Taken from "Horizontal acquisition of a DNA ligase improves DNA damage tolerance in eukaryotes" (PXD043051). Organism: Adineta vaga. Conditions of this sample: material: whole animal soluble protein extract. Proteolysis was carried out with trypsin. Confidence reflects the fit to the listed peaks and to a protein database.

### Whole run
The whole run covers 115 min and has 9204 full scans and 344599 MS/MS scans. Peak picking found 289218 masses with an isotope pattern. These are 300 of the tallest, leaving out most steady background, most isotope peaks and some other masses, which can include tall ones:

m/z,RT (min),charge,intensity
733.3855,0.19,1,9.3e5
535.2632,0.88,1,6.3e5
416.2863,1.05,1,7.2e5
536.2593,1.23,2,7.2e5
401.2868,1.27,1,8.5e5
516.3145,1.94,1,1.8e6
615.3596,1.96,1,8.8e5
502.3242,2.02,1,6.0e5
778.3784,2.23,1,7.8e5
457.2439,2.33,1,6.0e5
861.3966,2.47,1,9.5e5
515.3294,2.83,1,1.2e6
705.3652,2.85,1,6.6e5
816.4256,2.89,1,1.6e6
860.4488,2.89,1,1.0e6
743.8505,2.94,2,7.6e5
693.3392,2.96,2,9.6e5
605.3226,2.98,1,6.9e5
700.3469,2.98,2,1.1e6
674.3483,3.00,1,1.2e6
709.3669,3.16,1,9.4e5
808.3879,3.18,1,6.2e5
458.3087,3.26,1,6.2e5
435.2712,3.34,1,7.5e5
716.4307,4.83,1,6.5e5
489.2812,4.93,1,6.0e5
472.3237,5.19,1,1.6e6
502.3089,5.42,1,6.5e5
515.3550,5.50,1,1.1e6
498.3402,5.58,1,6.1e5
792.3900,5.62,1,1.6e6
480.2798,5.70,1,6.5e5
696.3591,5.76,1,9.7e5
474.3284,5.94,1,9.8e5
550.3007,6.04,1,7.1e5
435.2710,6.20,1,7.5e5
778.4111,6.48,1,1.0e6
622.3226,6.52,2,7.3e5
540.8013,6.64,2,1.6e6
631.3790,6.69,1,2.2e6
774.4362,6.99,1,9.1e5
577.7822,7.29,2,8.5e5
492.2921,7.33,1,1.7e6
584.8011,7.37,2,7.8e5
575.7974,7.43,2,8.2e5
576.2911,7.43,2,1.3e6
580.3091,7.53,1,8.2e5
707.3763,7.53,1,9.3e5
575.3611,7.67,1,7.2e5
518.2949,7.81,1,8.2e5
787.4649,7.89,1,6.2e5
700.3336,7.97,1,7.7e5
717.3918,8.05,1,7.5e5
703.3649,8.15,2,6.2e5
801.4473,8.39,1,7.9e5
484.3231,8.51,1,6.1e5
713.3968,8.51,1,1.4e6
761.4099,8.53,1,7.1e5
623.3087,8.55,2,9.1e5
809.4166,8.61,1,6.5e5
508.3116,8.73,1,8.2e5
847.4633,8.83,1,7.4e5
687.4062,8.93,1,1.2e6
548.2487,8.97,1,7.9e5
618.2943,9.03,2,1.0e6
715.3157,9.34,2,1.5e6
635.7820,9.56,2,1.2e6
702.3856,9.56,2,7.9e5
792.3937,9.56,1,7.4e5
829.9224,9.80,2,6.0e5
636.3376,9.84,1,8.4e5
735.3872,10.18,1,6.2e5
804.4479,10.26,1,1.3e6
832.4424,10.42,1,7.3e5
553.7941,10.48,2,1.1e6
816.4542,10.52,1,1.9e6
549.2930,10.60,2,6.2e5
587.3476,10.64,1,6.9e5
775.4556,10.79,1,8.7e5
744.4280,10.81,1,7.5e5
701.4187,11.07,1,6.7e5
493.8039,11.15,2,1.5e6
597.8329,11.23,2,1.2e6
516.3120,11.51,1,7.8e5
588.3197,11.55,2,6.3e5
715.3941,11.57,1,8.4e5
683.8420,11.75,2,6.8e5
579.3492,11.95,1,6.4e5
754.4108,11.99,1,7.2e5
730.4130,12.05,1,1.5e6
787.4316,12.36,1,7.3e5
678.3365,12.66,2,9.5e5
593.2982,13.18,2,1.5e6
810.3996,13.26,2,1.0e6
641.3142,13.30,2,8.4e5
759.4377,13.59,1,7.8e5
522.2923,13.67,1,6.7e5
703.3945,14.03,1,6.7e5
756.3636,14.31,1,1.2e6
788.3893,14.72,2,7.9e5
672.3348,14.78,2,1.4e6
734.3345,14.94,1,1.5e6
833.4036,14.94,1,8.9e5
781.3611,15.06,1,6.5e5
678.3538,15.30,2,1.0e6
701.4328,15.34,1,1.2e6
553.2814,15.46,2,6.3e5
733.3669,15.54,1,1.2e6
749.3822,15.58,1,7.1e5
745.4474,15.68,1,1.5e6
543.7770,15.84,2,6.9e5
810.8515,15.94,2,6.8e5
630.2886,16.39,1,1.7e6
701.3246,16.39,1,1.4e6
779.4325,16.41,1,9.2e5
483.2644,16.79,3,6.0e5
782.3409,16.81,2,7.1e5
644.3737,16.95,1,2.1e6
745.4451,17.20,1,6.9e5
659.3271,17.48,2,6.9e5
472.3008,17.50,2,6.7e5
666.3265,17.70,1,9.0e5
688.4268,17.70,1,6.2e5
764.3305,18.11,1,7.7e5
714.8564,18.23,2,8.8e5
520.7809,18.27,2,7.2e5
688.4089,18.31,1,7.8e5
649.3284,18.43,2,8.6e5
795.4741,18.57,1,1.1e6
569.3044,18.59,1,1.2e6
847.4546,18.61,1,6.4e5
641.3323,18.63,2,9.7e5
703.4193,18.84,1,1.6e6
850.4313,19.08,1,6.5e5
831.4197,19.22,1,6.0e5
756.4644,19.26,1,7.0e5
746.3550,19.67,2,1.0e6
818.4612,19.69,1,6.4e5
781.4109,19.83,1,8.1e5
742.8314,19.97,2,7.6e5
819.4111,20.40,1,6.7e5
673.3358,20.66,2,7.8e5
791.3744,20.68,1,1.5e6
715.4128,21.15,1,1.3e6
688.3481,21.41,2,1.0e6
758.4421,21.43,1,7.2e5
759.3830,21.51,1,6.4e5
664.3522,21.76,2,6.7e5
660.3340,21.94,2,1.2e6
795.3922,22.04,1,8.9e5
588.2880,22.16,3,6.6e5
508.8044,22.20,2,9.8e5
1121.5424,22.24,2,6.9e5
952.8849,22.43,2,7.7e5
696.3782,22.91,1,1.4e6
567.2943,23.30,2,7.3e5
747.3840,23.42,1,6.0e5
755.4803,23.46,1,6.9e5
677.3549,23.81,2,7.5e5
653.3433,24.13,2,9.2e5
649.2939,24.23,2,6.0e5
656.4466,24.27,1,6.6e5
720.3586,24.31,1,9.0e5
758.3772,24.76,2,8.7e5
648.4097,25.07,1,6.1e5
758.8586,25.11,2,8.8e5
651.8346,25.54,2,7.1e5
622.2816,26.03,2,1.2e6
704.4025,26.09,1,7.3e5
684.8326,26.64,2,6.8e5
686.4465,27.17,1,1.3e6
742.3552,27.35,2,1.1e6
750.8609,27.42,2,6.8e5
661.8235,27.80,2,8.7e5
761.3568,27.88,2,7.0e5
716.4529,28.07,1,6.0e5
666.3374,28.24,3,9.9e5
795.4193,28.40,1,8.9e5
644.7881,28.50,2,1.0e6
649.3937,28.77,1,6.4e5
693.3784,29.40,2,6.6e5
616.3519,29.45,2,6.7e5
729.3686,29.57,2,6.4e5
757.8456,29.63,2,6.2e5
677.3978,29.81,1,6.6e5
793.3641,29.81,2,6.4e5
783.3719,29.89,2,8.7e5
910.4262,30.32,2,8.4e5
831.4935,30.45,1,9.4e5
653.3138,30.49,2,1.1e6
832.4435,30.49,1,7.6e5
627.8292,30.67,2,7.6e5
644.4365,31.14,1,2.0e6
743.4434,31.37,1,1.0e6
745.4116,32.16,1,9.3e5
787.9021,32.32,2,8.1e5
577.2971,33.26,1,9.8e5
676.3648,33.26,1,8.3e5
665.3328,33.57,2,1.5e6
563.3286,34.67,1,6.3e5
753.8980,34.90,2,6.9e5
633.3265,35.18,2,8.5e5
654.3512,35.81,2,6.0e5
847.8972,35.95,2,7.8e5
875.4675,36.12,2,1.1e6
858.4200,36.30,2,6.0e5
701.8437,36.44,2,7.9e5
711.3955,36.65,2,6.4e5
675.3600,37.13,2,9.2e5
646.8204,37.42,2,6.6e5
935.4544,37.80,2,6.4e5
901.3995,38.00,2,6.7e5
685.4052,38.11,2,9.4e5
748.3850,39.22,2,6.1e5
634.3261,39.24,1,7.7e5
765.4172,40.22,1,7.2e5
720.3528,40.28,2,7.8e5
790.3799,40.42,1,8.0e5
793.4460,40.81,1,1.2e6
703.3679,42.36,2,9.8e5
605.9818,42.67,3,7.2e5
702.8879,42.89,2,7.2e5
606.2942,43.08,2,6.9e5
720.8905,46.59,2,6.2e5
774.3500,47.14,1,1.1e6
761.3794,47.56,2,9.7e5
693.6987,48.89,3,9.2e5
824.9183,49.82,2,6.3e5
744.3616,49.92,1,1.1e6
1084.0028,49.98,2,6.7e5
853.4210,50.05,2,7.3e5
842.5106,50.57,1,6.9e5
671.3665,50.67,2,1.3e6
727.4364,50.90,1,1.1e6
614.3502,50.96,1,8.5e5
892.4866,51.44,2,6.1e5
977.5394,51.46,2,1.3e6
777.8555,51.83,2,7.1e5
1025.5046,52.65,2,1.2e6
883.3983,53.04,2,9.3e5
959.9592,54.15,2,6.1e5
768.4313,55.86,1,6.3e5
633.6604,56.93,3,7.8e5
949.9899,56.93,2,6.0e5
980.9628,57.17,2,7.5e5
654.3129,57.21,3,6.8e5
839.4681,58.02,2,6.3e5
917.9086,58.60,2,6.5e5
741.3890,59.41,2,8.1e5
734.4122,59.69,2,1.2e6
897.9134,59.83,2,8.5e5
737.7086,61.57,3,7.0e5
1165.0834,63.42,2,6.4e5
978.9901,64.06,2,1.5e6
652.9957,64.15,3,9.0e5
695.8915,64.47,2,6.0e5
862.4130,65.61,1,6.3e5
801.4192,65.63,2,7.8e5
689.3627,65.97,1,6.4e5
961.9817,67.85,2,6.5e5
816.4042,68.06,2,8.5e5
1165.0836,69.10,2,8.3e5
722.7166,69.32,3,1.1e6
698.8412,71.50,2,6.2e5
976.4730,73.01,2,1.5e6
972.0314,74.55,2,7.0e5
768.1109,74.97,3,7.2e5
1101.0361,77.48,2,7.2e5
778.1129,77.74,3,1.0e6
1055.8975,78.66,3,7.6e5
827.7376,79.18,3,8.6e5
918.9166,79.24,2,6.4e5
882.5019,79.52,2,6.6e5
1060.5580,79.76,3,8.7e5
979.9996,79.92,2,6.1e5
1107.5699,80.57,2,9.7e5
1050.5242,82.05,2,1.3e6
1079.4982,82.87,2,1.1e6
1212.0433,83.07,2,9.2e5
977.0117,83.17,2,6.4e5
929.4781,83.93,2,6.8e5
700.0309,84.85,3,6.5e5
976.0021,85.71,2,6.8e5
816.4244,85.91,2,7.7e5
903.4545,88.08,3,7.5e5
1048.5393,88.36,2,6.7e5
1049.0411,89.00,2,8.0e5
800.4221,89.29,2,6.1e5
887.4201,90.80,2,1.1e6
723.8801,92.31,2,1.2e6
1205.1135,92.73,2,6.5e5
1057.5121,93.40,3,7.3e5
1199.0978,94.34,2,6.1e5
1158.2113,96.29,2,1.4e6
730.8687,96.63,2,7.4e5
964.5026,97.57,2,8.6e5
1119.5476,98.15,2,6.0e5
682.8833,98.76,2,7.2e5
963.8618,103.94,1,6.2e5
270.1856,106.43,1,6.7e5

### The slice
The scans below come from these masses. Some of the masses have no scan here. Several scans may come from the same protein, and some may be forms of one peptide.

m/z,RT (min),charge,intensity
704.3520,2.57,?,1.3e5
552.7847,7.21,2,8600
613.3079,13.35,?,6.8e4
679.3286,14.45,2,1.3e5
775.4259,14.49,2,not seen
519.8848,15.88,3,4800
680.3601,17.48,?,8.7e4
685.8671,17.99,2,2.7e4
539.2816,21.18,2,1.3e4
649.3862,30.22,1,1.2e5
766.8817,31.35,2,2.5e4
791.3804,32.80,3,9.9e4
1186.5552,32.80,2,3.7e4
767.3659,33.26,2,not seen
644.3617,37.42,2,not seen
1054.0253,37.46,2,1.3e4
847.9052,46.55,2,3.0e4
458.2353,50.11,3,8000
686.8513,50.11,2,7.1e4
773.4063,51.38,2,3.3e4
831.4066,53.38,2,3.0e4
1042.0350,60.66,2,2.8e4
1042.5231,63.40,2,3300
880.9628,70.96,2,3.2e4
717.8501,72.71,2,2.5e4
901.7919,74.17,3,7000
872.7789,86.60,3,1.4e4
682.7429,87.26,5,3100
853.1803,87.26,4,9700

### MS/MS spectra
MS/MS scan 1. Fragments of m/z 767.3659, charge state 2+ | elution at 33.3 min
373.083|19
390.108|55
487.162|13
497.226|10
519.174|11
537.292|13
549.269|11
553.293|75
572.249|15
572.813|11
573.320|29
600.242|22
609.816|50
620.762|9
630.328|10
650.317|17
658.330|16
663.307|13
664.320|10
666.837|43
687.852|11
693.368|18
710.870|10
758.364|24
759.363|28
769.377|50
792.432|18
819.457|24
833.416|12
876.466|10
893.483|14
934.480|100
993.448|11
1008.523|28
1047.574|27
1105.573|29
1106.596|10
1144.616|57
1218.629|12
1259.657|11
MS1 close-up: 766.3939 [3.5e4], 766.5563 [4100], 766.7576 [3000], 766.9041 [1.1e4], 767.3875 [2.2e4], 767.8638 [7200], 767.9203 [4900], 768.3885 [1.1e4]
Top candidate: C[Carbamidomethyl]NDPIN[Deamidated]GTQVTVSK (prob. 0.90)
Source protein: non-specific serine/threonine protein kinase (EDS130_LOCUS4074, A0A813RT56, Adineta ricciae)
Identified fragments:
* 373.083 = b3-NH3
* 390.108 = b3
* 487.162 = b4
* 572.249 = a5
* 572.813 = y11^2
* 600.242 = b5
* 630.328 = y12^2
* 758.364 = precursor-H2O^2
* 819.457 = y8
* 934.480 = y9
* 1047.574 = y10
* 1144.616 = y11
* 1259.657 = y12

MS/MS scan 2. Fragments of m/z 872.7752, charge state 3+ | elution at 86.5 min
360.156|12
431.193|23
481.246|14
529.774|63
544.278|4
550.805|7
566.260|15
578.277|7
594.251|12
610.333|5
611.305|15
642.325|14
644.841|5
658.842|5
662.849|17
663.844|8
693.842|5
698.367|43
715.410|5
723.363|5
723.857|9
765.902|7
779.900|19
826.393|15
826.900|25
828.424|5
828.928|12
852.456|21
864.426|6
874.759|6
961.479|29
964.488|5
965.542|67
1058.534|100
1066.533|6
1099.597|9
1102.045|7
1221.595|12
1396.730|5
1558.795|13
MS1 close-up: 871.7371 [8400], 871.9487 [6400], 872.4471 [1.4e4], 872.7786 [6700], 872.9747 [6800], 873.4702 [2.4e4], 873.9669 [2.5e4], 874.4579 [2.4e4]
Top candidate: no peptide assigned

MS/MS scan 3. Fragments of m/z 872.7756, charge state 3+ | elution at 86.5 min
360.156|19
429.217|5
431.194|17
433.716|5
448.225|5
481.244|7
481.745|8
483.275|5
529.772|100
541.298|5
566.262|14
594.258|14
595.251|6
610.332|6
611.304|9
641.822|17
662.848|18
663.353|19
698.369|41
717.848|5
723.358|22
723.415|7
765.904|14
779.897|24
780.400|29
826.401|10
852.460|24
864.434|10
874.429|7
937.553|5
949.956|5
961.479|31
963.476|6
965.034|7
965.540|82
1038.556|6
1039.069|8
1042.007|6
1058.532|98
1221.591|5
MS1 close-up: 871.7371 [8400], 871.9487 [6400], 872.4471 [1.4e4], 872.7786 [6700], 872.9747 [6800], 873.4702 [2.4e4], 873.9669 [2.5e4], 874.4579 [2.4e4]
Top candidate: no peptide assigned

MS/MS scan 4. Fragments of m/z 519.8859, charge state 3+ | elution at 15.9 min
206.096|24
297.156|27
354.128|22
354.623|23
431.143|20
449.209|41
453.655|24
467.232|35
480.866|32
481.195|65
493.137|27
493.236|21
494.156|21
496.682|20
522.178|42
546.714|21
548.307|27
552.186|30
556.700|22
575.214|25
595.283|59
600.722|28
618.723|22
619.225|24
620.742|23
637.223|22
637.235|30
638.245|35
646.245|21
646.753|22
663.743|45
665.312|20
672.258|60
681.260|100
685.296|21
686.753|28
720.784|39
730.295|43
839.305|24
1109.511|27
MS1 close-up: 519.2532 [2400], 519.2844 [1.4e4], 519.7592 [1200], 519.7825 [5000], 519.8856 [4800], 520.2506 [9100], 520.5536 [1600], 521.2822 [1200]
Top candidate: unidentified

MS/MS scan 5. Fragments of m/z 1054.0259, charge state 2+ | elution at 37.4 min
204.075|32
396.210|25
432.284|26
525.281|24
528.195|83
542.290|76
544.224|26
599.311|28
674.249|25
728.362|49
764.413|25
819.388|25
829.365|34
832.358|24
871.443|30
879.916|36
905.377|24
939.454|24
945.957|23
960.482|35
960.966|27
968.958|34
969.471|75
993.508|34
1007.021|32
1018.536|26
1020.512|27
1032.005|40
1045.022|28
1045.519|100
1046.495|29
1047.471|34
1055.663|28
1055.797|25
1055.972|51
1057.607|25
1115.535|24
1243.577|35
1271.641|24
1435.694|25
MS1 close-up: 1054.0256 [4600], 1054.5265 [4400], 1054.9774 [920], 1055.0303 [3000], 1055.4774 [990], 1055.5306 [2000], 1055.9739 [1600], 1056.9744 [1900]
Top candidate: AVNKEGESDALETTETTLAK (prob. 0.90)
Source protein: non-specific serine/threonine protein kinase (EDS130_LOCUS4074, A0A813RT56, Adineta ricciae)
Identified fragments:
* 432.284 = y4
* 542.290 = b5
* 599.311 = b6
* 728.362 = b7
* 829.365 = b16-H2O^2
* 879.916 = b17-H2O^2
* 968.958 = y18^2
* 993.508 = y9
* 1045.022 = precursor-H2O^2
* 1045.519 = precursor-NH3^2
* 1243.577 = b12

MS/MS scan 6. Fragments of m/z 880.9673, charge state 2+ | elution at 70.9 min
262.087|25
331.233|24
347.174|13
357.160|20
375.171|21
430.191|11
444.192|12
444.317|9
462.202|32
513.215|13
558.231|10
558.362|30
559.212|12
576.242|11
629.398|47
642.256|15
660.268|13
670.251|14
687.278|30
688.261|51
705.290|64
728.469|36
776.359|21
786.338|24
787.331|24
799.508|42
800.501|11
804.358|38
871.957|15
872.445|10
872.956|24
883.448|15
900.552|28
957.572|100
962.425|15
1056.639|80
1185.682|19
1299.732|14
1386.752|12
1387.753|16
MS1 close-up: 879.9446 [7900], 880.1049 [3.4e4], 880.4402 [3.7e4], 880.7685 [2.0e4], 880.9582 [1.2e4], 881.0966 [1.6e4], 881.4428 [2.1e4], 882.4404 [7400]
Top candidate: C[Propionamide]SLSNEVGTAIANIGLK (prob. 0.70)
Source protein: non-specific serine/threonine protein kinase (EDS130_LOCUS4074, A0A813RT56, Adineta ricciae), if the peptide is right
Identified fragments:
* 262.087 = b2
* 347.174 = a3
* 357.160 = b3-H2O
* 375.171 = b3
* 430.191 = int. SNEV
* 444.192 = b4-H2O
* 462.202 = b4
* 558.231 = b5-H2O
* 559.212 = b5-NH3
* 576.242 = b5
* 687.278 = b6-H2O
* 688.261 = b6-NH3
* 705.290 = b6
* 728.469 = y7
* 776.359 = a7
* 786.338 = b7-H2O
* 787.331 = b7-NH3
* 799.508 = y8
* 804.358 = b7
* 871.957 = precursor-H2O^2
* 872.445 = precursor-NH3^2
* 900.552 = y9
* 957.572 = y10
* 962.425 = b9
* 1056.639 = y11
* 1185.682 = y12
* 1299.732 = y13
* 1386.752 = y14
* 1387.753 = y14 M+1

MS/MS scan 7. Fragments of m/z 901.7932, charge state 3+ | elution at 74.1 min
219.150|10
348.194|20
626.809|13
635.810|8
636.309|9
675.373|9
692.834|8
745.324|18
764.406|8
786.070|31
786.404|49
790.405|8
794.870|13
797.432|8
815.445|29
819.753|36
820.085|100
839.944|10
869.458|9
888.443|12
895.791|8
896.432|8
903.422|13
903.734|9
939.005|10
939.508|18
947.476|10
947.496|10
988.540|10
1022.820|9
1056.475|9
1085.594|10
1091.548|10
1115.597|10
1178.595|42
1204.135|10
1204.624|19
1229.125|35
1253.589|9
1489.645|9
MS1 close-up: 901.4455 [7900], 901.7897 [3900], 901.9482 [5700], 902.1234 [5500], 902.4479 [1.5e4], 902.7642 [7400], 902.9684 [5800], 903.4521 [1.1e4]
Top candidate: FVTPVYHPSIKDDGSIC[Carbamidomethyl]LDLLGEK (prob. 0.60)
Source protein: UBC core domain-containing protein (BJG266_LOCUS43703, A0A815INW5, Adineta steineri), if the peptide is right
Identified fragments:
* 219.150 = a2
* 348.194 = b3
* 786.070 = y21^3
* 786.404 = y21^3 M+1
* 819.753 = y22^3
* 820.085 = y22^3 M+1
* 895.791 = precursor-H2O^3
* 947.496 = y8
* 1178.595 = y21^2
* 1204.624 = y11
* 1229.125 = y22^2

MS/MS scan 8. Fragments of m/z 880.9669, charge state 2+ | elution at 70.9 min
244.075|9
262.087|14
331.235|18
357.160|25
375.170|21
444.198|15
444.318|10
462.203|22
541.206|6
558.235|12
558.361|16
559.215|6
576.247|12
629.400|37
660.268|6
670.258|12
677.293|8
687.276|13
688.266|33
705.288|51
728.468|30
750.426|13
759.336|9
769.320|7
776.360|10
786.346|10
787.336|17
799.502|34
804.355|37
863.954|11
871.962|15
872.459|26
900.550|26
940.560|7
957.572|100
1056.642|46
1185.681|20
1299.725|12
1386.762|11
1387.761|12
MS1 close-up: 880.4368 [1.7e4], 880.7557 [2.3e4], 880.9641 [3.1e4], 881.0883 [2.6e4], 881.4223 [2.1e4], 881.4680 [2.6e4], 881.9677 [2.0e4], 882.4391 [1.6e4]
Top candidate: C[Propionamide]SLSNEVGTAIANIGLK (prob. 0.75)
Source protein: non-specific serine/threonine protein kinase (EDS130_LOCUS4074, A0A813RT56, Adineta ricciae), if the peptide is right
Identified fragments:
* 244.075 = b2-H2O
* 262.087 = b2
* 357.160 = b3-H2O
* 375.170 = b3
* 444.198 = b4-H2O
* 462.203 = b4
* 558.235 = b5-H2O
* 559.215 = b5-NH3
* 576.247 = b5
* 677.293 = a6
* 687.276 = b6-H2O
* 688.266 = b6-NH3
* 705.288 = b6
* 728.468 = y7
* 750.426 = y15^2
* 776.360 = a7
* 786.346 = b7-H2O
* 787.336 = b7-NH3
* 799.502 = y8
* 804.355 = b7
* 871.962 = precursor-H2O^2
* 872.459 = precursor-NH3^2
* 900.550 = y9
* 940.560 = y10-NH3
* 957.572 = y10
* 1056.642 = y11
* 1185.681 = y12
* 1299.725 = y13
* 1386.762 = y14
* 1387.761 = y14 M+1

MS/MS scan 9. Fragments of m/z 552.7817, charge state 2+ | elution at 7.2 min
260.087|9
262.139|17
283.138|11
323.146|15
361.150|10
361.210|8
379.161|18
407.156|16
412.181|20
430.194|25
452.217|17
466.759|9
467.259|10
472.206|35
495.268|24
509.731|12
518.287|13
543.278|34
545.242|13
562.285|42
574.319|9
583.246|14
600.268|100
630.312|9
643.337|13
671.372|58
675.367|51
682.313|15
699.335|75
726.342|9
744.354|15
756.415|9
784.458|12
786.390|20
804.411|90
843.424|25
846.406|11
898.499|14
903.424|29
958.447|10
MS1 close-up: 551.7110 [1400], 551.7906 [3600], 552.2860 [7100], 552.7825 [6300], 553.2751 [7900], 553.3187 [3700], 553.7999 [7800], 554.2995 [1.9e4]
Top candidate: DGKELSNVDK (prob. 0.99)
Source protein: non-specific serine/threonine protein kinase (EDS130_LOCUS4074, A0A813RT56, Adineta ricciae)
Identified fragments:
* 262.139 = y2
* 283.138 = b3-H2O
* 361.210 = y3
* 412.181 = b4-H2O
* 430.194 = b4
* 466.759 = y8^2
* 467.259 = y8^2 M+1
* 495.268 = y9^2
* 543.278 = b5
* 562.285 = y5
* 630.312 = b6
* 675.367 = y6
* 726.342 = b7-H2O
* 744.354 = b7
* 804.411 = y7
* 843.424 = b8
* 958.447 = b9

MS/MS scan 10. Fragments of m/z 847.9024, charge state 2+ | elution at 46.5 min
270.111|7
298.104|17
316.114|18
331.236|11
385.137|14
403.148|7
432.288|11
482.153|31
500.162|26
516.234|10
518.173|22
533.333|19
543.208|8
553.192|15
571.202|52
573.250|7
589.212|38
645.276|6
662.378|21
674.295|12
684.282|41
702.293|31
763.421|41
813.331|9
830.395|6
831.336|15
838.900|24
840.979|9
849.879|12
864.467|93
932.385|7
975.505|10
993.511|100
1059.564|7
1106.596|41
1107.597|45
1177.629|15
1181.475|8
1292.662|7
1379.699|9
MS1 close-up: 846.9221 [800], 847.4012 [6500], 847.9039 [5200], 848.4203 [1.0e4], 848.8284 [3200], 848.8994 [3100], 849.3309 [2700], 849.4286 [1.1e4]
Relative to scan 5, this peptide measures about 412.25 Da lighter. Recurring here: that scan's y4 and y9. Shifted by that mass: scan 5's b7 to 316.114 (b3 here), b12 to 831.336 (b8 here).
Top candidate: EGESDALETTETTLAK (prob. 0.99)
Source protein: non-specific serine/threonine protein kinase (EDS130_LOCUS4074, A0A813RT56, Adineta ricciae)
Identified fragments:
* 298.104 = b3-H2O
* 316.114 = b3
* 331.236 = y3
* 385.137 = b4-H2O
* 403.148 = b4
* 432.288 = y4
* 500.162 = b5-H2O
* 518.173 = b5
* 533.333 = y5
* 571.202 = b6-H2O
* 589.212 = b6
* 662.378 = y6
* 684.282 = b7-H2O
* 702.293 = b7
* 763.421 = y7
* 813.331 = b8-H2O
* 831.336 = b8
* 838.900 = precursor-H2O^2
* 864.467 = y8
* 932.385 = b9
* 975.505 = y9-H2O
* 993.511 = y9
* 1106.596 = y10
* 1107.597 = y10 M+1
* 1177.629 = y11
* 1292.662 = y12
* 1379.699 = y13

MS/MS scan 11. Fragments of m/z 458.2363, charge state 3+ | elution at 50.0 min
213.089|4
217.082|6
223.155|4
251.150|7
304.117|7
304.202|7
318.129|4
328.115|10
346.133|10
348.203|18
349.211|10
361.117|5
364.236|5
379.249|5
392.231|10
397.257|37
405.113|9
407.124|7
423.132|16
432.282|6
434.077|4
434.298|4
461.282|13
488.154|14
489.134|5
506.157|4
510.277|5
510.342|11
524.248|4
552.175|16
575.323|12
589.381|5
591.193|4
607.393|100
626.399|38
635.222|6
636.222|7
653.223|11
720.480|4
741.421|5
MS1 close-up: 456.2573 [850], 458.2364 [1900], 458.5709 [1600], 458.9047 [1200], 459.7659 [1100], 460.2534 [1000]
Top candidate: FC[Carbamidomethyl]DETLPIHLK (prob. 0.99)
Source protein: glutathione transferase (XAT740_LOCUS49248, A0A816BSQ1, Adineta ricciae)
Identified fragments:
* 223.155 = int. IH-CO
* 251.150 = int. IH
* 304.202 = y5^2
* 348.203 = int. PIH
* 364.236 = int. IHL
* 379.249 = y3-H2O
* 397.257 = y3
* 423.132 = b3
* 506.157 = int. C[Carbamidomethyl]DET
* 510.342 = y4
* 552.175 = b4
* 607.393 = y5
* 635.222 = b5-H2O
* 653.223 = b5
* 720.480 = y6

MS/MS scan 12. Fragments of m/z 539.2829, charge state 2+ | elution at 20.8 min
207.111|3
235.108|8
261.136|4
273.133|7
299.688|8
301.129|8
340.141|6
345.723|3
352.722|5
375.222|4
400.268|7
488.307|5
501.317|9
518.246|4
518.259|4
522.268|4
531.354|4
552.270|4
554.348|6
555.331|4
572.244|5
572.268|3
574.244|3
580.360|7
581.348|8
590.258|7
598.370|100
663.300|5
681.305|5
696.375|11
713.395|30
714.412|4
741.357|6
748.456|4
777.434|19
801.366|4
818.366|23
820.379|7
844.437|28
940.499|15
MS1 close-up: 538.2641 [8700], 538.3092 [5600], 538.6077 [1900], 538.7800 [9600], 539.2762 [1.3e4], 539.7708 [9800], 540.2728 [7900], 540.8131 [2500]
Top candidate: HYTTSLDIK (prob. 0.99)
Source protein: Uncharacterized protein (EDS130_LOCUS8459, A0A813XPI7, Adineta ricciae)
Identified fragments:
* 273.133 = a2
* 301.129 = b2
* 375.222 = y3
* 488.307 = y4
* 572.244 = b5-H2O
* 590.258 = b5
* 777.434 = y7
* 818.366 = b7
* 940.499 = y8

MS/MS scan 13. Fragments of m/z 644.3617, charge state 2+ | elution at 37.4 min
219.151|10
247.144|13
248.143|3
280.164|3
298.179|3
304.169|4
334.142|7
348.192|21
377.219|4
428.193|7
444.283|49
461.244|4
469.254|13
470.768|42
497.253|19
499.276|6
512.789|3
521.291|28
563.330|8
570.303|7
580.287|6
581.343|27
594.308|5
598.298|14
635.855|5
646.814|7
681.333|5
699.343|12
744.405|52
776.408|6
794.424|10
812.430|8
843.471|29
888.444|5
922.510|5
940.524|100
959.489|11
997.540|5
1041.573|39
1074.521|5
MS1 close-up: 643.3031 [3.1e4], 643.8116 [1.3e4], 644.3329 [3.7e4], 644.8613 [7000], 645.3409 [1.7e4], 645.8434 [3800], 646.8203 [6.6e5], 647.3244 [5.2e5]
Top candidate: FVTPVYHPSIK (prob. 0.99)
Source protein: UBC core domain-containing protein (BJG266_LOCUS43703, A0A815INW5, Adineta steineri)
Identified fragments:
* 219.151 = a2
* 247.144 = b2
* 280.164 = int. VTP-H2O
* 298.179 = int. VTP
* 348.192 = b3
* 444.283 = y4
* 470.768 = y8^2
* 497.253 = int. PVYH
* 521.291 = y9^2
* 563.330 = y5-H2O
* 581.343 = y5
* 594.308 = int. PVYHP
* 681.333 = int. PVYHPS
* 744.405 = y6
* 843.471 = y7
* 922.510 = y8-H2O
* 940.524 = y8
* 1041.573 = y9

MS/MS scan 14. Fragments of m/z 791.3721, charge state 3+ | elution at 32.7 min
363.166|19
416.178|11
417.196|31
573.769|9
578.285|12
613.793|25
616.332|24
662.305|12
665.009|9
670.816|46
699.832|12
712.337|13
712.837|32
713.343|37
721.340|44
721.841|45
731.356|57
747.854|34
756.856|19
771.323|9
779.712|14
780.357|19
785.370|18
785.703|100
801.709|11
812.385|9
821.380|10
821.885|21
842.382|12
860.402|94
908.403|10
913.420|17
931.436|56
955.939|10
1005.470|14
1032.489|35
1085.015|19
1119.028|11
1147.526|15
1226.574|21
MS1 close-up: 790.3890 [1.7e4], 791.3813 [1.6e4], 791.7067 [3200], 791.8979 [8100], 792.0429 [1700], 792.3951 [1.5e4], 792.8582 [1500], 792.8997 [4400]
Top candidate: FGGTVVQHEEAANTAEDAKPT[Formyl]AT (prob. 0.45); FGGTVVQHEEAANTAEDAKPTAT[Formyl] (prob. 0.45)
Positional isomers that this scan does not fully resolve.
Source protein: glutathione transferase (XAT740_LOCUS49248, A0A816BSQ1, Adineta ricciae)
Identified fragments (best match):
* 363.166 = b4
* 416.178 = int. NTAE
* 417.196 = y4
* 573.769 = y11^2
* 613.793 = b12^2
* 616.332 = y6
* 662.305 = b13-NH3^2
* 670.816 = b13^2
* 712.337 = b14-H2O^2
* 713.343 = y7-H2O
* 721.340 = b14^2
* 721.841 = b14^2 M+1
* 731.356 = y7
* 747.854 = b15-H2O^2
* 756.856 = b15^2
* 785.370 = precursor-H2O^3
* 785.703 = precursor-NH3^3
* 821.380 = b16^2
* 842.382 = y16^2
* 860.402 = y8
* 913.420 = y9-H2O
* 931.436 = y9
* 955.939 = y18^2
* 1005.470 = y19^2
* 1032.489 = y10
* 1226.574 = b12

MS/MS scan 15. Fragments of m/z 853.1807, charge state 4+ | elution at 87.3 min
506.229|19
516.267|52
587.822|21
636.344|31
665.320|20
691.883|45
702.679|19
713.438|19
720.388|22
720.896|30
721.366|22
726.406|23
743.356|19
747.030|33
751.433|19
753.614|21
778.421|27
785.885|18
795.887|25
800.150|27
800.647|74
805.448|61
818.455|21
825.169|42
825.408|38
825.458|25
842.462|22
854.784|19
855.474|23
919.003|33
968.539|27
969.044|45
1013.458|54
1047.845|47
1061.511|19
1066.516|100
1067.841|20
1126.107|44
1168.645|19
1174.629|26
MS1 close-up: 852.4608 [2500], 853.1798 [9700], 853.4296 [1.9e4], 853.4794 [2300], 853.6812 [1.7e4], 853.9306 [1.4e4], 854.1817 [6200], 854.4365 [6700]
Top candidate: IVGPDNSPYADHIFTLDIHMPTDFPFKPPK (prob. 0.60)
Source protein: UBC core domain-containing protein (BJG266_LOCUS43703, A0A815INW5, Adineta steineri), if the peptide is right
Identified fragments:
* 665.320 = b7-H2O
* 702.679 = b19^3
* 713.438 = y6
* 721.366 = y12^2
* 785.885 = y27^4
* 1066.516 = y28^3

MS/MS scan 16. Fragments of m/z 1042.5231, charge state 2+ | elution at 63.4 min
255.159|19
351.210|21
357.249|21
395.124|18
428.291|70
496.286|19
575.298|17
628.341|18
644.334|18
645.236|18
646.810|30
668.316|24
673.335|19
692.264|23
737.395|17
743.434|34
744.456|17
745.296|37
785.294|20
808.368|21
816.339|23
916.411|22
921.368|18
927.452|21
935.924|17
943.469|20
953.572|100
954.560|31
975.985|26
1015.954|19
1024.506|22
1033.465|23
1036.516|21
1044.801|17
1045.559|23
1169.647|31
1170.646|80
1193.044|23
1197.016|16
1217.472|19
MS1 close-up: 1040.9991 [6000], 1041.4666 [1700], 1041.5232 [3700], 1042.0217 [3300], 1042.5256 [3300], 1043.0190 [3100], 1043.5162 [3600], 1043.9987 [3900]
Top candidate: VTAENDN[Deamidated]GLSEPLTVDAPIK (prob. 0.55); VTAEN[Deamidated]DNGLSEPLTVDAPIK (prob. 0.20)
Positional isomers that this scan does not fully resolve.
Source protein: a variant or close relative of non-specific serine/threonine protein kinase (EDS130_LOCUS4074, A0A813RT56, Adineta ricciae), if the peptide is right
Identified fragments (best match):
* 357.249 = y3
* 428.291 = y4
* 743.434 = y7
* 745.296 = b7
* 785.294 = b8-NH3
* 953.572 = y9
* 1169.647 = y11

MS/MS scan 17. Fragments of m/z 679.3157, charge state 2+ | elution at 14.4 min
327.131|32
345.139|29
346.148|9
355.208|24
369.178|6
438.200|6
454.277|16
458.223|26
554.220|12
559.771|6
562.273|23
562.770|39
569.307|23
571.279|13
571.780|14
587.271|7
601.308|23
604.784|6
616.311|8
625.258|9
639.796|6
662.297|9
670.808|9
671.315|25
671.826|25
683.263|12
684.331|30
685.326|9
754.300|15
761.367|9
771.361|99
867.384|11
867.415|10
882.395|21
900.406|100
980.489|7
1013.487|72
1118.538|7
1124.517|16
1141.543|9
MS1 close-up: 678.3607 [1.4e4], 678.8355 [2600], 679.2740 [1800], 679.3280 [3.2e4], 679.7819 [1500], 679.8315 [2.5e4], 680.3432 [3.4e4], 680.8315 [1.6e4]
Top candidate: DTQLESDDVHAK (prob. 0.99)
Source protein: a variant or close relative of non-specific serine/threonine protein kinase (EDS130_LOCUS4074, A0A813RT56, Adineta ricciae)
Identified fragments:
* 327.131 = b3-H2O
* 345.139 = b3
* 355.208 = y3
* 454.277 = y4
* 458.223 = b4
* 562.273 = y10-H2O^2
* 562.770 = y10-NH3^2
* 569.307 = y5
* 571.279 = y10^2
* 571.780 = y10^2 M+1
* 587.271 = b5
* 670.808 = precursor-NH3^2
* 684.331 = y6
* 771.361 = y7
* 882.395 = y8-H2O
* 900.406 = y8
* 1013.487 = y9
* 1124.517 = y10-NH3
* 1141.543 = y10

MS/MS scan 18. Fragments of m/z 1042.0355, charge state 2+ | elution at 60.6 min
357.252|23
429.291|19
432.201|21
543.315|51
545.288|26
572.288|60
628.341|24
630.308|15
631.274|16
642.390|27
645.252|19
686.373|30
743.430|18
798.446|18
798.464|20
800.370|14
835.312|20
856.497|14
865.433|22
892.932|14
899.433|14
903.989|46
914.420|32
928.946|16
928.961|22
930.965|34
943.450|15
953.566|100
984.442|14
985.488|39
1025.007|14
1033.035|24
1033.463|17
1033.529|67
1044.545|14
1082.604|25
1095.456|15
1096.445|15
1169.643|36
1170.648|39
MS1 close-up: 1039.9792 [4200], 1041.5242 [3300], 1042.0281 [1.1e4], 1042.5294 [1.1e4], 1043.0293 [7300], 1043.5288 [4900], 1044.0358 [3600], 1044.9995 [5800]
Top candidate: VTAENDNGLSEPLTVDAPIK (prob. 0.90)
Source protein: a variant or close relative of non-specific serine/threonine protein kinase (EDS130_LOCUS4074, A0A813RT56, Adineta ricciae)
Identified fragments:
* 357.252 = y3
* 543.315 = y5
* 642.390 = y6
* 743.430 = y7
* 914.420 = b9
* 953.566 = y9
* 984.442 = b10-NH3
* 1033.035 = precursor-H2O^2
* 1033.529 = precursor-NH3^2
* 1082.604 = y10
* 1169.643 = y11
* 1170.648 = y11 M+1

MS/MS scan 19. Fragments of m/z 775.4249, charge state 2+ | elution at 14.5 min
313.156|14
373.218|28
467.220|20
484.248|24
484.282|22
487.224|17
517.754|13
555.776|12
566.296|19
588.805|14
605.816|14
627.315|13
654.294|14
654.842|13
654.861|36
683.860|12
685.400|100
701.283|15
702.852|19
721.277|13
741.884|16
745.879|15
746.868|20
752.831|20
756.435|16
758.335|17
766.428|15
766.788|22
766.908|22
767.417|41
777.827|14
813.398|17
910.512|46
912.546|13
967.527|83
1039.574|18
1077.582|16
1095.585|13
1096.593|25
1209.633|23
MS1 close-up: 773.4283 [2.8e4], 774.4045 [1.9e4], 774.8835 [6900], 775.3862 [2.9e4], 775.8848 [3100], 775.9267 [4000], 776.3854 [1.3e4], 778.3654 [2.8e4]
Top candidate: VAAVNGAGPGAPSKPTR (prob. 0.99)
Source protein: non-specific serine/threonine protein kinase (EDS130_LOCUS4074, A0A813RT56, Adineta ricciae)
Identified fragments:
* 373.218 = y3
* 484.282 = y4-NH3
* 566.296 = b7-NH3
* 654.861 = y14^2
* 685.400 = y6
* 756.435 = y7
* 766.428 = precursor-H2O^2
* 766.908 = precursor-NH3^2
* 910.512 = y9
* 967.527 = y10
* 1077.582 = y12-H2O
* 1095.585 = y12
* 1209.633 = y13

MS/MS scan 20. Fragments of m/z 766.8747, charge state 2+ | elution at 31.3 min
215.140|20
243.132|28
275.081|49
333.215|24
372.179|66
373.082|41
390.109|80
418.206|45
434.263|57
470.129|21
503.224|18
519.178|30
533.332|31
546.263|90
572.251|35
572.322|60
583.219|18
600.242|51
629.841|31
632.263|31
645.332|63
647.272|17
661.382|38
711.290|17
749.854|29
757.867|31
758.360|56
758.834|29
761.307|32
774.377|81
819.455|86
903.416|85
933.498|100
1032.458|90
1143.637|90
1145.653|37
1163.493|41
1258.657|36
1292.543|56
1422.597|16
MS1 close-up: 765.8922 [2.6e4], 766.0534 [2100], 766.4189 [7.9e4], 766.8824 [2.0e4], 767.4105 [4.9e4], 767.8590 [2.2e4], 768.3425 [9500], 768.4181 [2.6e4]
Relative to scan 1, this peptide measures about 0.98 Da lighter. Shared peaks include that scan's b3, b5 and y8. Shifted by that mass, divided by the ion's charge: that scan's y9 to 933.498, y11 to 1143.637, y11^2 to 572.322, y12 to 1258.657, y12^2 to 629.841.
Top candidate: C[Carbamidomethyl]NDPINGTQVTVSK (prob. 0.99)
Source protein: non-specific serine/threonine protein kinase (EDS130_LOCUS4074, A0A813RT56, Adineta ricciae)
Identified fragments:
* 275.081 = b2
* 333.215 = y3
* 373.082 = b3-NH3
* 390.109 = b3
* 434.263 = y4
* 470.129 = b4-NH3
* 533.332 = y5
* 572.251 = a5
* 572.322 = y11^2
* 583.219 = b5-NH3
* 600.242 = b5
* 629.841 = y12^2
* 661.382 = y6
* 757.867 = precursor-H2O^2
* 758.360 = precursor-NH3^2
* 819.455 = y8
* 933.498 = y9
* 1143.637 = y11
* 1258.657 = y12

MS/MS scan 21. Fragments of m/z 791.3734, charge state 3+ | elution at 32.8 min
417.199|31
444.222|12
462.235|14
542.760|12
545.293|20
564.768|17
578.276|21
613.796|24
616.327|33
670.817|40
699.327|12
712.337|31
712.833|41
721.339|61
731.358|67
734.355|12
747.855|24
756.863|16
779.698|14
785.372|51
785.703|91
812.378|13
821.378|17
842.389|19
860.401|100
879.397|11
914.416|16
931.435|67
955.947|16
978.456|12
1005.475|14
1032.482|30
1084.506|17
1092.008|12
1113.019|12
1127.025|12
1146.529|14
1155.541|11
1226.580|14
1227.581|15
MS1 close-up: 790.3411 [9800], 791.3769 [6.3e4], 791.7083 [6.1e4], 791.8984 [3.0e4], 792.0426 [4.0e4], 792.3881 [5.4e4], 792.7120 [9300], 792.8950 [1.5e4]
Top candidate: FGGTVVQHEEAANTAEDAKPT[Formyl]AT (prob. 0.75); FGGTVVQHEEAANTAEDAKPTAT[Formyl] (prob. 0.15)
Positional isomers that this scan does not fully resolve.
Source protein: glutathione transferase (XAT740_LOCUS49248, A0A816BSQ1, Adineta ricciae)
Identified fragments (best match):
* 417.199 = y4
* 444.222 = b5-H2O
* 462.235 = b5
* 542.760 = b10^2
* 545.293 = y5
* 564.768 = y11-H2O^2
* 578.276 = b11^2
* 613.796 = b12^2
* 616.327 = y6
* 670.817 = b13^2
* 712.337 = b14-H2O^2
* 712.833 = b14-NH3^2
* 721.339 = b14^2
* 731.358 = y7
* 747.855 = b15-H2O^2
* 756.863 = b15^2
* 785.372 = precursor-H2O^3
* 785.703 = precursor-NH3^3
* 812.378 = b16-H2O^2
* 821.378 = b16^2
* 842.389 = y16^2
* 860.401 = y8
* 914.416 = b18^2
* 931.435 = y9
* 955.947 = y18^2
* 978.456 = b19^2
* 1005.475 = y19^2
* 1032.482 = y10
* 1084.506 = b10
* 1113.019 = y22^2
* 1127.025 = b22^2
* 1146.529 = y11
* 1155.541 = b11
* 1226.580 = b12
* 1227.581 = b12 M+1

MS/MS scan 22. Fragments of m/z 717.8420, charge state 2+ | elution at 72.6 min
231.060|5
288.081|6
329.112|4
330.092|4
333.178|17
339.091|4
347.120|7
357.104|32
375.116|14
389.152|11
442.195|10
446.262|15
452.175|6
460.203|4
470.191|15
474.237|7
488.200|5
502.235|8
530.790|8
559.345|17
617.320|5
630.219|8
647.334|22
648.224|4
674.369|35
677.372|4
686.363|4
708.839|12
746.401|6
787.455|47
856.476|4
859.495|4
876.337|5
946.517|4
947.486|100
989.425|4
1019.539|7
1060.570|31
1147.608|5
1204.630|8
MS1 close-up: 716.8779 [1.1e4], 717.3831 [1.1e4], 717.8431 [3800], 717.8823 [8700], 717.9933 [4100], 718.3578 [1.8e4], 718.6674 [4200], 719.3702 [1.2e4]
Top candidate: DDGSIC[Carbamidomethyl]LDLLGEK (prob. 0.99)
Source protein: UBC core domain-containing protein (BJG266_LOCUS43703, A0A815INW5, Adineta steineri)
Identified fragments:
* 231.060 = b2
* 288.081 = b3
* 333.178 = y3
* 347.120 = a4
* 357.104 = b4-H2O
* 375.116 = b4
* 446.262 = y4
* 460.203 = a5
* 470.191 = b5-H2O
* 474.237 = int. SIC[Carbamidomethyl]L
* 488.200 = b5
* 502.235 = int. IC[Carbamidomethyl]LD
* 530.790 = y9^2
* 559.345 = y5
* 630.219 = b6-H2O
* 648.224 = b6
* 674.369 = y6
* 708.839 = precursor-H2O^2
* 787.455 = y7
* 876.337 = b8
* 947.486 = y8
* 989.425 = b9
* 1060.570 = y9
* 1147.608 = y10
* 1204.630 = y11

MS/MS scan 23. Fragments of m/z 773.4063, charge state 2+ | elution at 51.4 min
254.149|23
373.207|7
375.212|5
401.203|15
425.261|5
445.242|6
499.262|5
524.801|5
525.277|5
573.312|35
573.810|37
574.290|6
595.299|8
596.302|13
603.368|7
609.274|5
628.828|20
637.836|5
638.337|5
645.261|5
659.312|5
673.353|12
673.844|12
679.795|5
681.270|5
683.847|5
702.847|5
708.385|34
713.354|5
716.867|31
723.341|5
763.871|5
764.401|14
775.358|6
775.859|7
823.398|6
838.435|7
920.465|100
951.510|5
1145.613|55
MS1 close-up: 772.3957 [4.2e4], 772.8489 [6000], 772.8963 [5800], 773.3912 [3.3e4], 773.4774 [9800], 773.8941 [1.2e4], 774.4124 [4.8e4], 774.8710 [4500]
Top candidate: ISAEPKPDIFWSR (prob. 0.99)
Source protein: non-specific serine/threonine protein kinase (EDS130_LOCUS4074, A0A813RT56, Adineta ricciae)
Identified fragments:
* 254.149 = b3-H2O
* 373.207 = a4
* 401.203 = b4
* 573.312 = y9^2
* 573.810 = y9^2 M+1
* 595.299 = y4
* 628.828 = y10-H2O^2
* 637.836 = y10^2
* 638.337 = y10^2 M+1
* 673.353 = y11^2
* 708.385 = y5
* 716.867 = y12^2
* 764.401 = precursor-H2O^2
* 838.435 = b8
* 920.465 = y7
* 951.510 = b9
* 1145.613 = y9

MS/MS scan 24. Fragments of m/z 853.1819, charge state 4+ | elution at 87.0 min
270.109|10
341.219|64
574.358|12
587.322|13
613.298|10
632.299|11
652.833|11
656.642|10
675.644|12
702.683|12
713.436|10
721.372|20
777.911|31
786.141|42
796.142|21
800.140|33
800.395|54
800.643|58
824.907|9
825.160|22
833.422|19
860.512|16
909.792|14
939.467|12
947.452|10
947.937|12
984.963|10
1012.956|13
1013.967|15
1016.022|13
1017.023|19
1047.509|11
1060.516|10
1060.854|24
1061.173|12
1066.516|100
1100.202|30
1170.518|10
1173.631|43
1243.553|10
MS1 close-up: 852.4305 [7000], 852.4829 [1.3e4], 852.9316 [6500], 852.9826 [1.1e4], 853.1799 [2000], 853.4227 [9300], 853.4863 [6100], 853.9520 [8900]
Top candidate: IVGPDNSPYADHIFTLDIHMPTDFPFKPPK (prob. 0.90)
Source protein: UBC core domain-containing protein (BJG266_LOCUS43703, A0A815INW5, Adineta steineri)
Identified fragments:
* 270.109 = int. GPD
* 341.219 = y3
* 587.322 = y10^2
* 652.833 = y11^2
* 702.683 = b19^3
* 713.436 = y6
* 721.372 = y12^2
* 777.911 = y13^2
* 800.140 = y28^4
* 800.395 = y28^4 M+1
* 800.643 = y28^4 M+2
* 824.907 = y29^4
* 825.160 = y29^4 M+1
* 860.512 = y7
* 909.792 = y23^3
* 1016.022 = y17^2
* 1047.509 = y27^3
* 1066.516 = y28^3
* 1173.631 = y10

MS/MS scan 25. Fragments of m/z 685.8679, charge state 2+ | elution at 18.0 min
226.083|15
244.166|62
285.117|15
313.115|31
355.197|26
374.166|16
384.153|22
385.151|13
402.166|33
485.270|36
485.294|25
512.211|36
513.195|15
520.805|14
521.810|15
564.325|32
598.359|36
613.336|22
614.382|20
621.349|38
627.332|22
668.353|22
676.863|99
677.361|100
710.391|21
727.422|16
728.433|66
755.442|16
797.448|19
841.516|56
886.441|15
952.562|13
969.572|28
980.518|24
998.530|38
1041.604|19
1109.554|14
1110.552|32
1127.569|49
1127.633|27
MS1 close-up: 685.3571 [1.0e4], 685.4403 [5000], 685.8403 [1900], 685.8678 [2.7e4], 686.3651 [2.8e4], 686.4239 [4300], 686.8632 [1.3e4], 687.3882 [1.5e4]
Top candidate: ENSAQINKLEPK (prob. 0.99)
Source protein: UBC core domain-containing protein (BJG266_LOCUS43703, A0A815INW5, Adineta steineri)
Identified fragments:
* 226.083 = b2-H2O
* 244.166 = y2
* 313.115 = b3-H2O
* 355.197 = y3-H2O
* 374.166 = a4
* 384.153 = b4-H2O
* 402.166 = b4
* 485.270 = int. NKLE
* 485.294 = y8^2
* 512.211 = b5-H2O
* 513.195 = b5-NH3
* 520.805 = y9^2
* 564.325 = y10^2
* 614.382 = y5
* 621.349 = y11^2
* 676.863 = precursor-H2O^2
* 677.361 = precursor-NH3^2
* 728.433 = y6
* 841.516 = y7
* 952.562 = y8-NH3
* 969.572 = y8
* 980.518 = b9-H2O
* 998.530 = b9
* 1109.554 = b10-H2O
* 1110.552 = b10-NH3
* 1127.569 = b10
* 1127.633 = y10

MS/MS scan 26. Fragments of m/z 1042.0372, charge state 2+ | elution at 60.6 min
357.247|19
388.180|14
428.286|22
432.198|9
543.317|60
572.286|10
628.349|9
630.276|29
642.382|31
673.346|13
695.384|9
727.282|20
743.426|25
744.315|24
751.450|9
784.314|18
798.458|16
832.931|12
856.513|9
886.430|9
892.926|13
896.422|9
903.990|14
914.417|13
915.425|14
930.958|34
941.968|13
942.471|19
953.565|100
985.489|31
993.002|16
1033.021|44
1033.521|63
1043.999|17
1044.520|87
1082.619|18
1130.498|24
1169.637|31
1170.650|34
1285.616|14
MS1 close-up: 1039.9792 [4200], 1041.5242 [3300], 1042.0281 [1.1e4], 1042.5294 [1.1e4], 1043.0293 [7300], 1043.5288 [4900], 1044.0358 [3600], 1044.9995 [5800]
The same precursor as scan 18 and at about the same time. Shared peaks include scan 18's b9, y3, y5, y6, y7, y9, y10 and y11.
Top candidate: VTAENDNGLSEPLTVDAPIK (prob. 0.99)
Source protein: a variant or close relative of non-specific serine/threonine protein kinase (EDS130_LOCUS4074, A0A813RT56, Adineta ricciae)
Identified fragments:
* 357.247 = y3
* 428.286 = y4
* 543.317 = y5
* 630.276 = b6
* 642.382 = y6
* 727.282 = b7-NH3
* 743.426 = y7
* 744.315 = b7
* 784.314 = b8-NH3
* 832.931 = y16-H2O^2
* 856.513 = y8
* 886.430 = a9
* 896.422 = b9-H2O
* 914.417 = b9
* 915.425 = b9 M+1
* 941.968 = y18^2
* 942.471 = y18^2 M+1
* 953.565 = y9
* 1033.021 = precursor-H2O^2
* 1033.521 = precursor-NH3^2
* 1082.619 = y10
* 1130.498 = b11
* 1169.637 = y11
* 1170.650 = y11 M+1

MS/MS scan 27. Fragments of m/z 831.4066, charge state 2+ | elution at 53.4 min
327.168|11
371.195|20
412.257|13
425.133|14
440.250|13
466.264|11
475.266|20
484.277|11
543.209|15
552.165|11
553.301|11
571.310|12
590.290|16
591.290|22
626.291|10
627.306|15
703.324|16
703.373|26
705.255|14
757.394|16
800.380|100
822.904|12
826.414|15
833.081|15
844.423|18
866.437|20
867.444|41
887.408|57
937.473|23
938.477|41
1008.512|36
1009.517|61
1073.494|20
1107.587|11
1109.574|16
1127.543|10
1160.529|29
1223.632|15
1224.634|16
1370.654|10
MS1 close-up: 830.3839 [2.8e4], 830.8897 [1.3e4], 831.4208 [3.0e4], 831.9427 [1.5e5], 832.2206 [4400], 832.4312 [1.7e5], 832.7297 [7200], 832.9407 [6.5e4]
Top candidate: STVTLSWSPPEDTGGK (prob. 0.90)
Source protein: non-specific serine/threonine protein kinase (EDS130_LOCUS4074, A0A813RT56, Adineta ricciae)
Identified fragments:
* 371.195 = b4-H2O
* 484.277 = b5-H2O
* 571.310 = b6-H2O
* 703.324 = y7
* 757.394 = b7-H2O
* 800.380 = y8
* 822.904 = precursor-NH3^2
* 844.423 = b8-H2O
* 887.408 = y9
* 1073.494 = y10
* 1160.529 = y11

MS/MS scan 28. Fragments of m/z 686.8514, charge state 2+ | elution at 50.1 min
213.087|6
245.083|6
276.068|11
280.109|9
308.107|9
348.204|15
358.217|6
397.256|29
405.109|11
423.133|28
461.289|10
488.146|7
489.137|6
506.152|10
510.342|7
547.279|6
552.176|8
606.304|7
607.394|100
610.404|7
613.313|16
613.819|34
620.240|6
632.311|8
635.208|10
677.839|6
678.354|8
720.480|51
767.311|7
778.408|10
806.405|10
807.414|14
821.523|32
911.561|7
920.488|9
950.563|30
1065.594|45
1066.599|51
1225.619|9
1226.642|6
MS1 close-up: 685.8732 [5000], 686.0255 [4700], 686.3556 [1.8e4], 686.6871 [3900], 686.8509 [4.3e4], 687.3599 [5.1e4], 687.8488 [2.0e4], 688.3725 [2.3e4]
The same neutral mass as scan 11, at another charge and at about the same time. Recurring here: that scan's b3, b4, y3, y4, y5 and y6.
Top candidate: FC[Carbamidomethyl]DETLPIHLK (prob. 0.99)
Source protein: glutathione transferase (XAT740_LOCUS49248, A0A816BSQ1, Adineta ricciae)
Identified fragments:
* 280.109 = a2
* 308.107 = b2
* 348.204 = int. PIH
* 397.256 = y3
* 405.109 = int. C[Carbamidomethyl]DE
* 423.133 = b3
* 461.289 = int. LPIH
* 506.152 = int. C[Carbamidomethyl]DET
* 510.342 = y4
* 552.176 = b4
* 607.394 = y5
* 613.313 = y10^2
* 635.208 = b5-H2O
* 677.839 = precursor-H2O^2
* 720.480 = y6
* 821.523 = y7
* 950.563 = y8
* 1065.594 = y9
* 1066.599 = y9 M+1
* 1225.619 = y10

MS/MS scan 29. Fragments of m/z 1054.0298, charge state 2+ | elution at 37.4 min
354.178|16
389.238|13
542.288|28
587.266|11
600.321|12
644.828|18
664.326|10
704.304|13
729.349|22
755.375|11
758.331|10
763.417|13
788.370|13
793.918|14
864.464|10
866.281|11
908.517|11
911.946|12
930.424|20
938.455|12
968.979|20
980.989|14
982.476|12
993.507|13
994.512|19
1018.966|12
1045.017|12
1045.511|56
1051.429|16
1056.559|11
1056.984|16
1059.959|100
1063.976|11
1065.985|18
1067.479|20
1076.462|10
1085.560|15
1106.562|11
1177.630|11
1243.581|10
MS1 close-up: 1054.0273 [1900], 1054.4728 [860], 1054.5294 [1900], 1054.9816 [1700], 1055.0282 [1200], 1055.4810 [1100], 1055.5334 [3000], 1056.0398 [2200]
The same precursor as scan 5 and at about the same time. Shared peaks include scan 5's b5, b12, y9 and y18^2.
Top candidate: AVNKEGESDALETTETTLAK (prob. 0.90)
Source protein: non-specific serine/threonine protein kinase (EDS130_LOCUS4074, A0A813RT56, Adineta ricciae)
Identified fragments:
* 542.288 = b5
* 763.417 = y7
* 864.464 = y8
* 911.946 = y17^2
* 930.424 = b9
* 968.979 = y18^2
* 993.507 = y9
* 1045.017 = precursor-H2O^2
* 1045.511 = precursor-NH3^2
* 1177.630 = y11
* 1243.581 = b12

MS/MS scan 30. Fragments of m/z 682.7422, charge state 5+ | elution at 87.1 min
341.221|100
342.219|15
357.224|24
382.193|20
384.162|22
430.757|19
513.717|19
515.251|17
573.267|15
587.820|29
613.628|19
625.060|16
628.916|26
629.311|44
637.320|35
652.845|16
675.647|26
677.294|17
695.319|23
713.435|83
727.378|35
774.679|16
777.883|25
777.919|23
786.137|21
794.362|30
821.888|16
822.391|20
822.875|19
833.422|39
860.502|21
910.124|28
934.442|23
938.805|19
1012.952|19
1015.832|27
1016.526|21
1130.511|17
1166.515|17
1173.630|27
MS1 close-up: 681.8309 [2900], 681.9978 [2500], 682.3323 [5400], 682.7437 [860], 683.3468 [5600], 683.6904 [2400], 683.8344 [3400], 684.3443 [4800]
Same neutral mass as scan 24, at another charge and at about the same time. The peaks in common include scan 24's y3, y6, y7, y10, y11^2 and y13^2.
Top candidate: IVGPDNSPYADHIFTLDIHMPTDFPFKPPK (prob. 0.60)
Source protein: UBC core domain-containing protein (BJG266_LOCUS43703, A0A815INW5, Adineta steineri), if the peptide is right
Identified fragments:
* 341.221 = y3
* 357.224 = y6^2
* 382.193 = int. IHM
* 430.757 = y7^2
* 628.916 = y27^5
* 652.845 = y11^2
* 713.435 = y6
* 777.919 = y13^2
* 860.502 = y7
* 938.805 = y24^3
* 1173.630 = y10

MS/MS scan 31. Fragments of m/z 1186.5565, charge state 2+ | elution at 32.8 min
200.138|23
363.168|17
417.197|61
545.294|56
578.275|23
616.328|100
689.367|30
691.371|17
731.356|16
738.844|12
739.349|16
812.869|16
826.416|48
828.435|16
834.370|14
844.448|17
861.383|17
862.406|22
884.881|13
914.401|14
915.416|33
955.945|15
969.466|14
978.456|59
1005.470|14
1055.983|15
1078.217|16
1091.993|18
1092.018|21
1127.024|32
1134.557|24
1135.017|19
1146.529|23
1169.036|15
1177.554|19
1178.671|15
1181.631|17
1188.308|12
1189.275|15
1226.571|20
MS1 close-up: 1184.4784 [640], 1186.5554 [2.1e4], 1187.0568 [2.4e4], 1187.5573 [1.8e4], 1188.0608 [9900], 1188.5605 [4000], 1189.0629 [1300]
Top candidate: FGGTVVQHEEAANTAEDAKPT[Formyl]AT (prob. 0.75); FGGTVVQHEEAANTAEDAKPTAT[Formyl] (prob. 0.10)
Positional isomers that this scan does not fully resolve.
Source protein: glutathione transferase (XAT740_LOCUS49248, A0A816BSQ1, Adineta ricciae)
Identified fragments (best match):
* 200.138 = int. AK
* 363.168 = b4
* 417.197 = y4
* 545.294 = y5
* 578.275 = b11^2
* 616.328 = y6
* 689.367 = b7
* 731.356 = y7
* 812.869 = b16-NH3^2
* 826.416 = b8
* 914.401 = b18^2
* 955.945 = y18^2
* 969.466 = b19-H2O^2
* 978.456 = b19^2
* 1005.470 = y19^2
* 1055.983 = y20^2
* 1127.024 = b22^2
* 1146.529 = y11
* 1177.554 = precursor-H2O^2
* 1226.571 = b12

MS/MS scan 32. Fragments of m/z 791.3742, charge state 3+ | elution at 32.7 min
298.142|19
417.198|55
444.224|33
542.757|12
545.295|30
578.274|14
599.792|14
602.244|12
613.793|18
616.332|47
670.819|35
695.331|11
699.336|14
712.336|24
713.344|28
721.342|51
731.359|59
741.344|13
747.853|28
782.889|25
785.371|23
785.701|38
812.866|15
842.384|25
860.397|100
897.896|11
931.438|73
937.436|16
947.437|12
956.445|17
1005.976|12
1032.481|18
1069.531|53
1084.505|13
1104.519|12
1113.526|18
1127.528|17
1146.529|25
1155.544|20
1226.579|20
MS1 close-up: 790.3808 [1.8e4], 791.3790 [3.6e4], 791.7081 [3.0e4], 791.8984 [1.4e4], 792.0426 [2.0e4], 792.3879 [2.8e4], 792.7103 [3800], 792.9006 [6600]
Top candidate: FGGTVVQHEEAANTAEDAKPT[Formyl]AT (prob. 0.45); FGGTVVQHEEAANTAEDAKPTAT[Formyl] (prob. 0.45)
Positional isomers that this scan does not fully resolve.
Source protein: glutathione transferase (XAT740_LOCUS49248, A0A816BSQ1, Adineta ricciae)
Identified fragments (best match):
* 298.142 = int. PT[Formyl]A
* 417.198 = y4
* 444.224 = b5-H2O
* 542.757 = b10^2
* 545.295 = y5
* 578.274 = b11^2
* 613.793 = b12^2
* 616.332 = y6
* 670.819 = b13^2
* 712.336 = b14-H2O^2
* 713.344 = y7-H2O
* 721.342 = b14^2
* 731.359 = y7
* 747.853 = b15-H2O^2
* 785.371 = precursor-H2O^3
* 785.701 = precursor-NH3^3
* 812.866 = b16-NH3^2
* 842.384 = y16^2
* 860.397 = y8
* 897.896 = y17-NH3^2
* 931.438 = y9
* 947.437 = y18-NH3^2
* 1032.481 = y10
* 1084.505 = b10
* 1104.519 = y22-NH3^2
* 1146.529 = y11
* 1155.544 = b11
* 1226.579 = b12

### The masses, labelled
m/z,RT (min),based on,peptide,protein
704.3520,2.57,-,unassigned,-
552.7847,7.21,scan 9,DGKELSNVDK,non-specific serine/threonine protein kinase (A0A813RT56)
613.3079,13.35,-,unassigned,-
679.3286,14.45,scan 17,DTQLESDDVHAK,a variant or close relative of non-specific serine/threonine protein kinase (A0A813RT56)
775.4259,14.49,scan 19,VAAVNGAGPGAPSKPTR,non-specific serine/threonine protein kinase (A0A813RT56)
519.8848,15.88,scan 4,unassigned,-
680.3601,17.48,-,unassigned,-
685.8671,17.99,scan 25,ENSAQINKLEPK,UBC core domain-containing protein (A0A815INW5)
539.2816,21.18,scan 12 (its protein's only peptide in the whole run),HYTTSLDIK,Uncharacterized protein (A0A813XPI7) (rests on one peptide)
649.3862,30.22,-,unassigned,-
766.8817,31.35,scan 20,C[Carbamidomethyl]NDPINGTQVTVSK,non-specific serine/threonine protein kinase (A0A813RT56)
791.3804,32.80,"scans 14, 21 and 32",FGGTVVQHEEAANTAEDAKPT[Formyl]AT (site uncertain),glutathione transferase (A0A816BSQ1)
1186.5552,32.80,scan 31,FGGTVVQHEEAANTAEDAKPT[Formyl]AT (site uncertain),glutathione transferase (A0A816BSQ1)
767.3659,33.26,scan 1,C[Carbamidomethyl]NDPIN[Deamidated]GTQVTVSK,non-specific serine/threonine protein kinase (A0A813RT56)
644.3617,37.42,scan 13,FVTPVYHPSIK,UBC core domain-containing protein (A0A815INW5)
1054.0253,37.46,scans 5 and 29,AVNKEGESDALETTETTLAK,non-specific serine/threonine protein kinase (A0A813RT56)
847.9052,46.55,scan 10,EGESDALETTETTLAK,non-specific serine/threonine protein kinase (A0A813RT56)
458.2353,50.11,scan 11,FC[Carbamidomethyl]DETLPIHLK,glutathione transferase (A0A816BSQ1)
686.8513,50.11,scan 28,FC[Carbamidomethyl]DETLPIHLK,glutathione transferase (A0A816BSQ1)
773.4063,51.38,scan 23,ISAEPKPDIFWSR,non-specific serine/threonine protein kinase (A0A813RT56)
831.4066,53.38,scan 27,STVTLSWSPPEDTGGK,non-specific serine/threonine protein kinase (A0A813RT56)
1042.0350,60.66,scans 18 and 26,VTAENDNGLSEPLTVDAPIK,a variant or close relative of non-specific serine/threonine protein kinase (A0A813RT56)
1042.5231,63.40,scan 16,VTAENDN[Deamidated]GLSEPLTVDAPIK (uncertain),"a variant or close relative of non-specific serine/threonine protein kinase (A0A813RT56), if the peptide is right"
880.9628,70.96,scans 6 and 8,C[Propionamide]SLSNEVGTAIANIGLK (uncertain),"non-specific serine/threonine protein kinase (A0A813RT56), if the peptide is right"
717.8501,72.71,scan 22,DDGSIC[Carbamidomethyl]LDLLGEK,UBC core domain-containing protein (A0A815INW5)
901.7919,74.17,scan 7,FVTPVYHPSIKDDGSIC[Carbamidomethyl]LDLLGEK (uncertain),"UBC core domain-containing protein (A0A815INW5), if the peptide is right"
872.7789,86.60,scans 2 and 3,unassigned,-
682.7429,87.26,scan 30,IVGPDNSPYADHIFTLDIHMPTDFPFKPPK (uncertain),"UBC core domain-containing protein (A0A815INW5), if the peptide is right"
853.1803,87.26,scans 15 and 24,IVGPDNSPYADHIFTLDIHMPTDFPFKPPK,UBC core domain-containing protein (A0A815INW5)

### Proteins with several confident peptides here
- Scans 1, 5, 9, 10, 17, 18, 19, 20, 23, 26, 27 and 29: 9 peptides of non-specific serine/threonine protein kinase (EDS130_LOCUS4074, A0A813RT56, Adineta ricciae) or of its close relatives. Scans 6, 8 and 16 may belong here too.
- Scans 11, 14, 21, 28, 31 and 32: 2 peptides of glutathione transferase (XAT740_LOCUS49248, A0A816BSQ1, Adineta ricciae). These scans cover residues 132-142 and 222-244 of its 244 residues.
- Scans 13, 22, 24 and 25: 4 peptides of UBC core domain-containing protein (BJG266_LOCUS43703, A0A815INW5, Adineta steineri). These scans cover residues 17-28, 39-68 and 71-94 of its 154 residues. Scans 7, 15 and 30 may belong here too.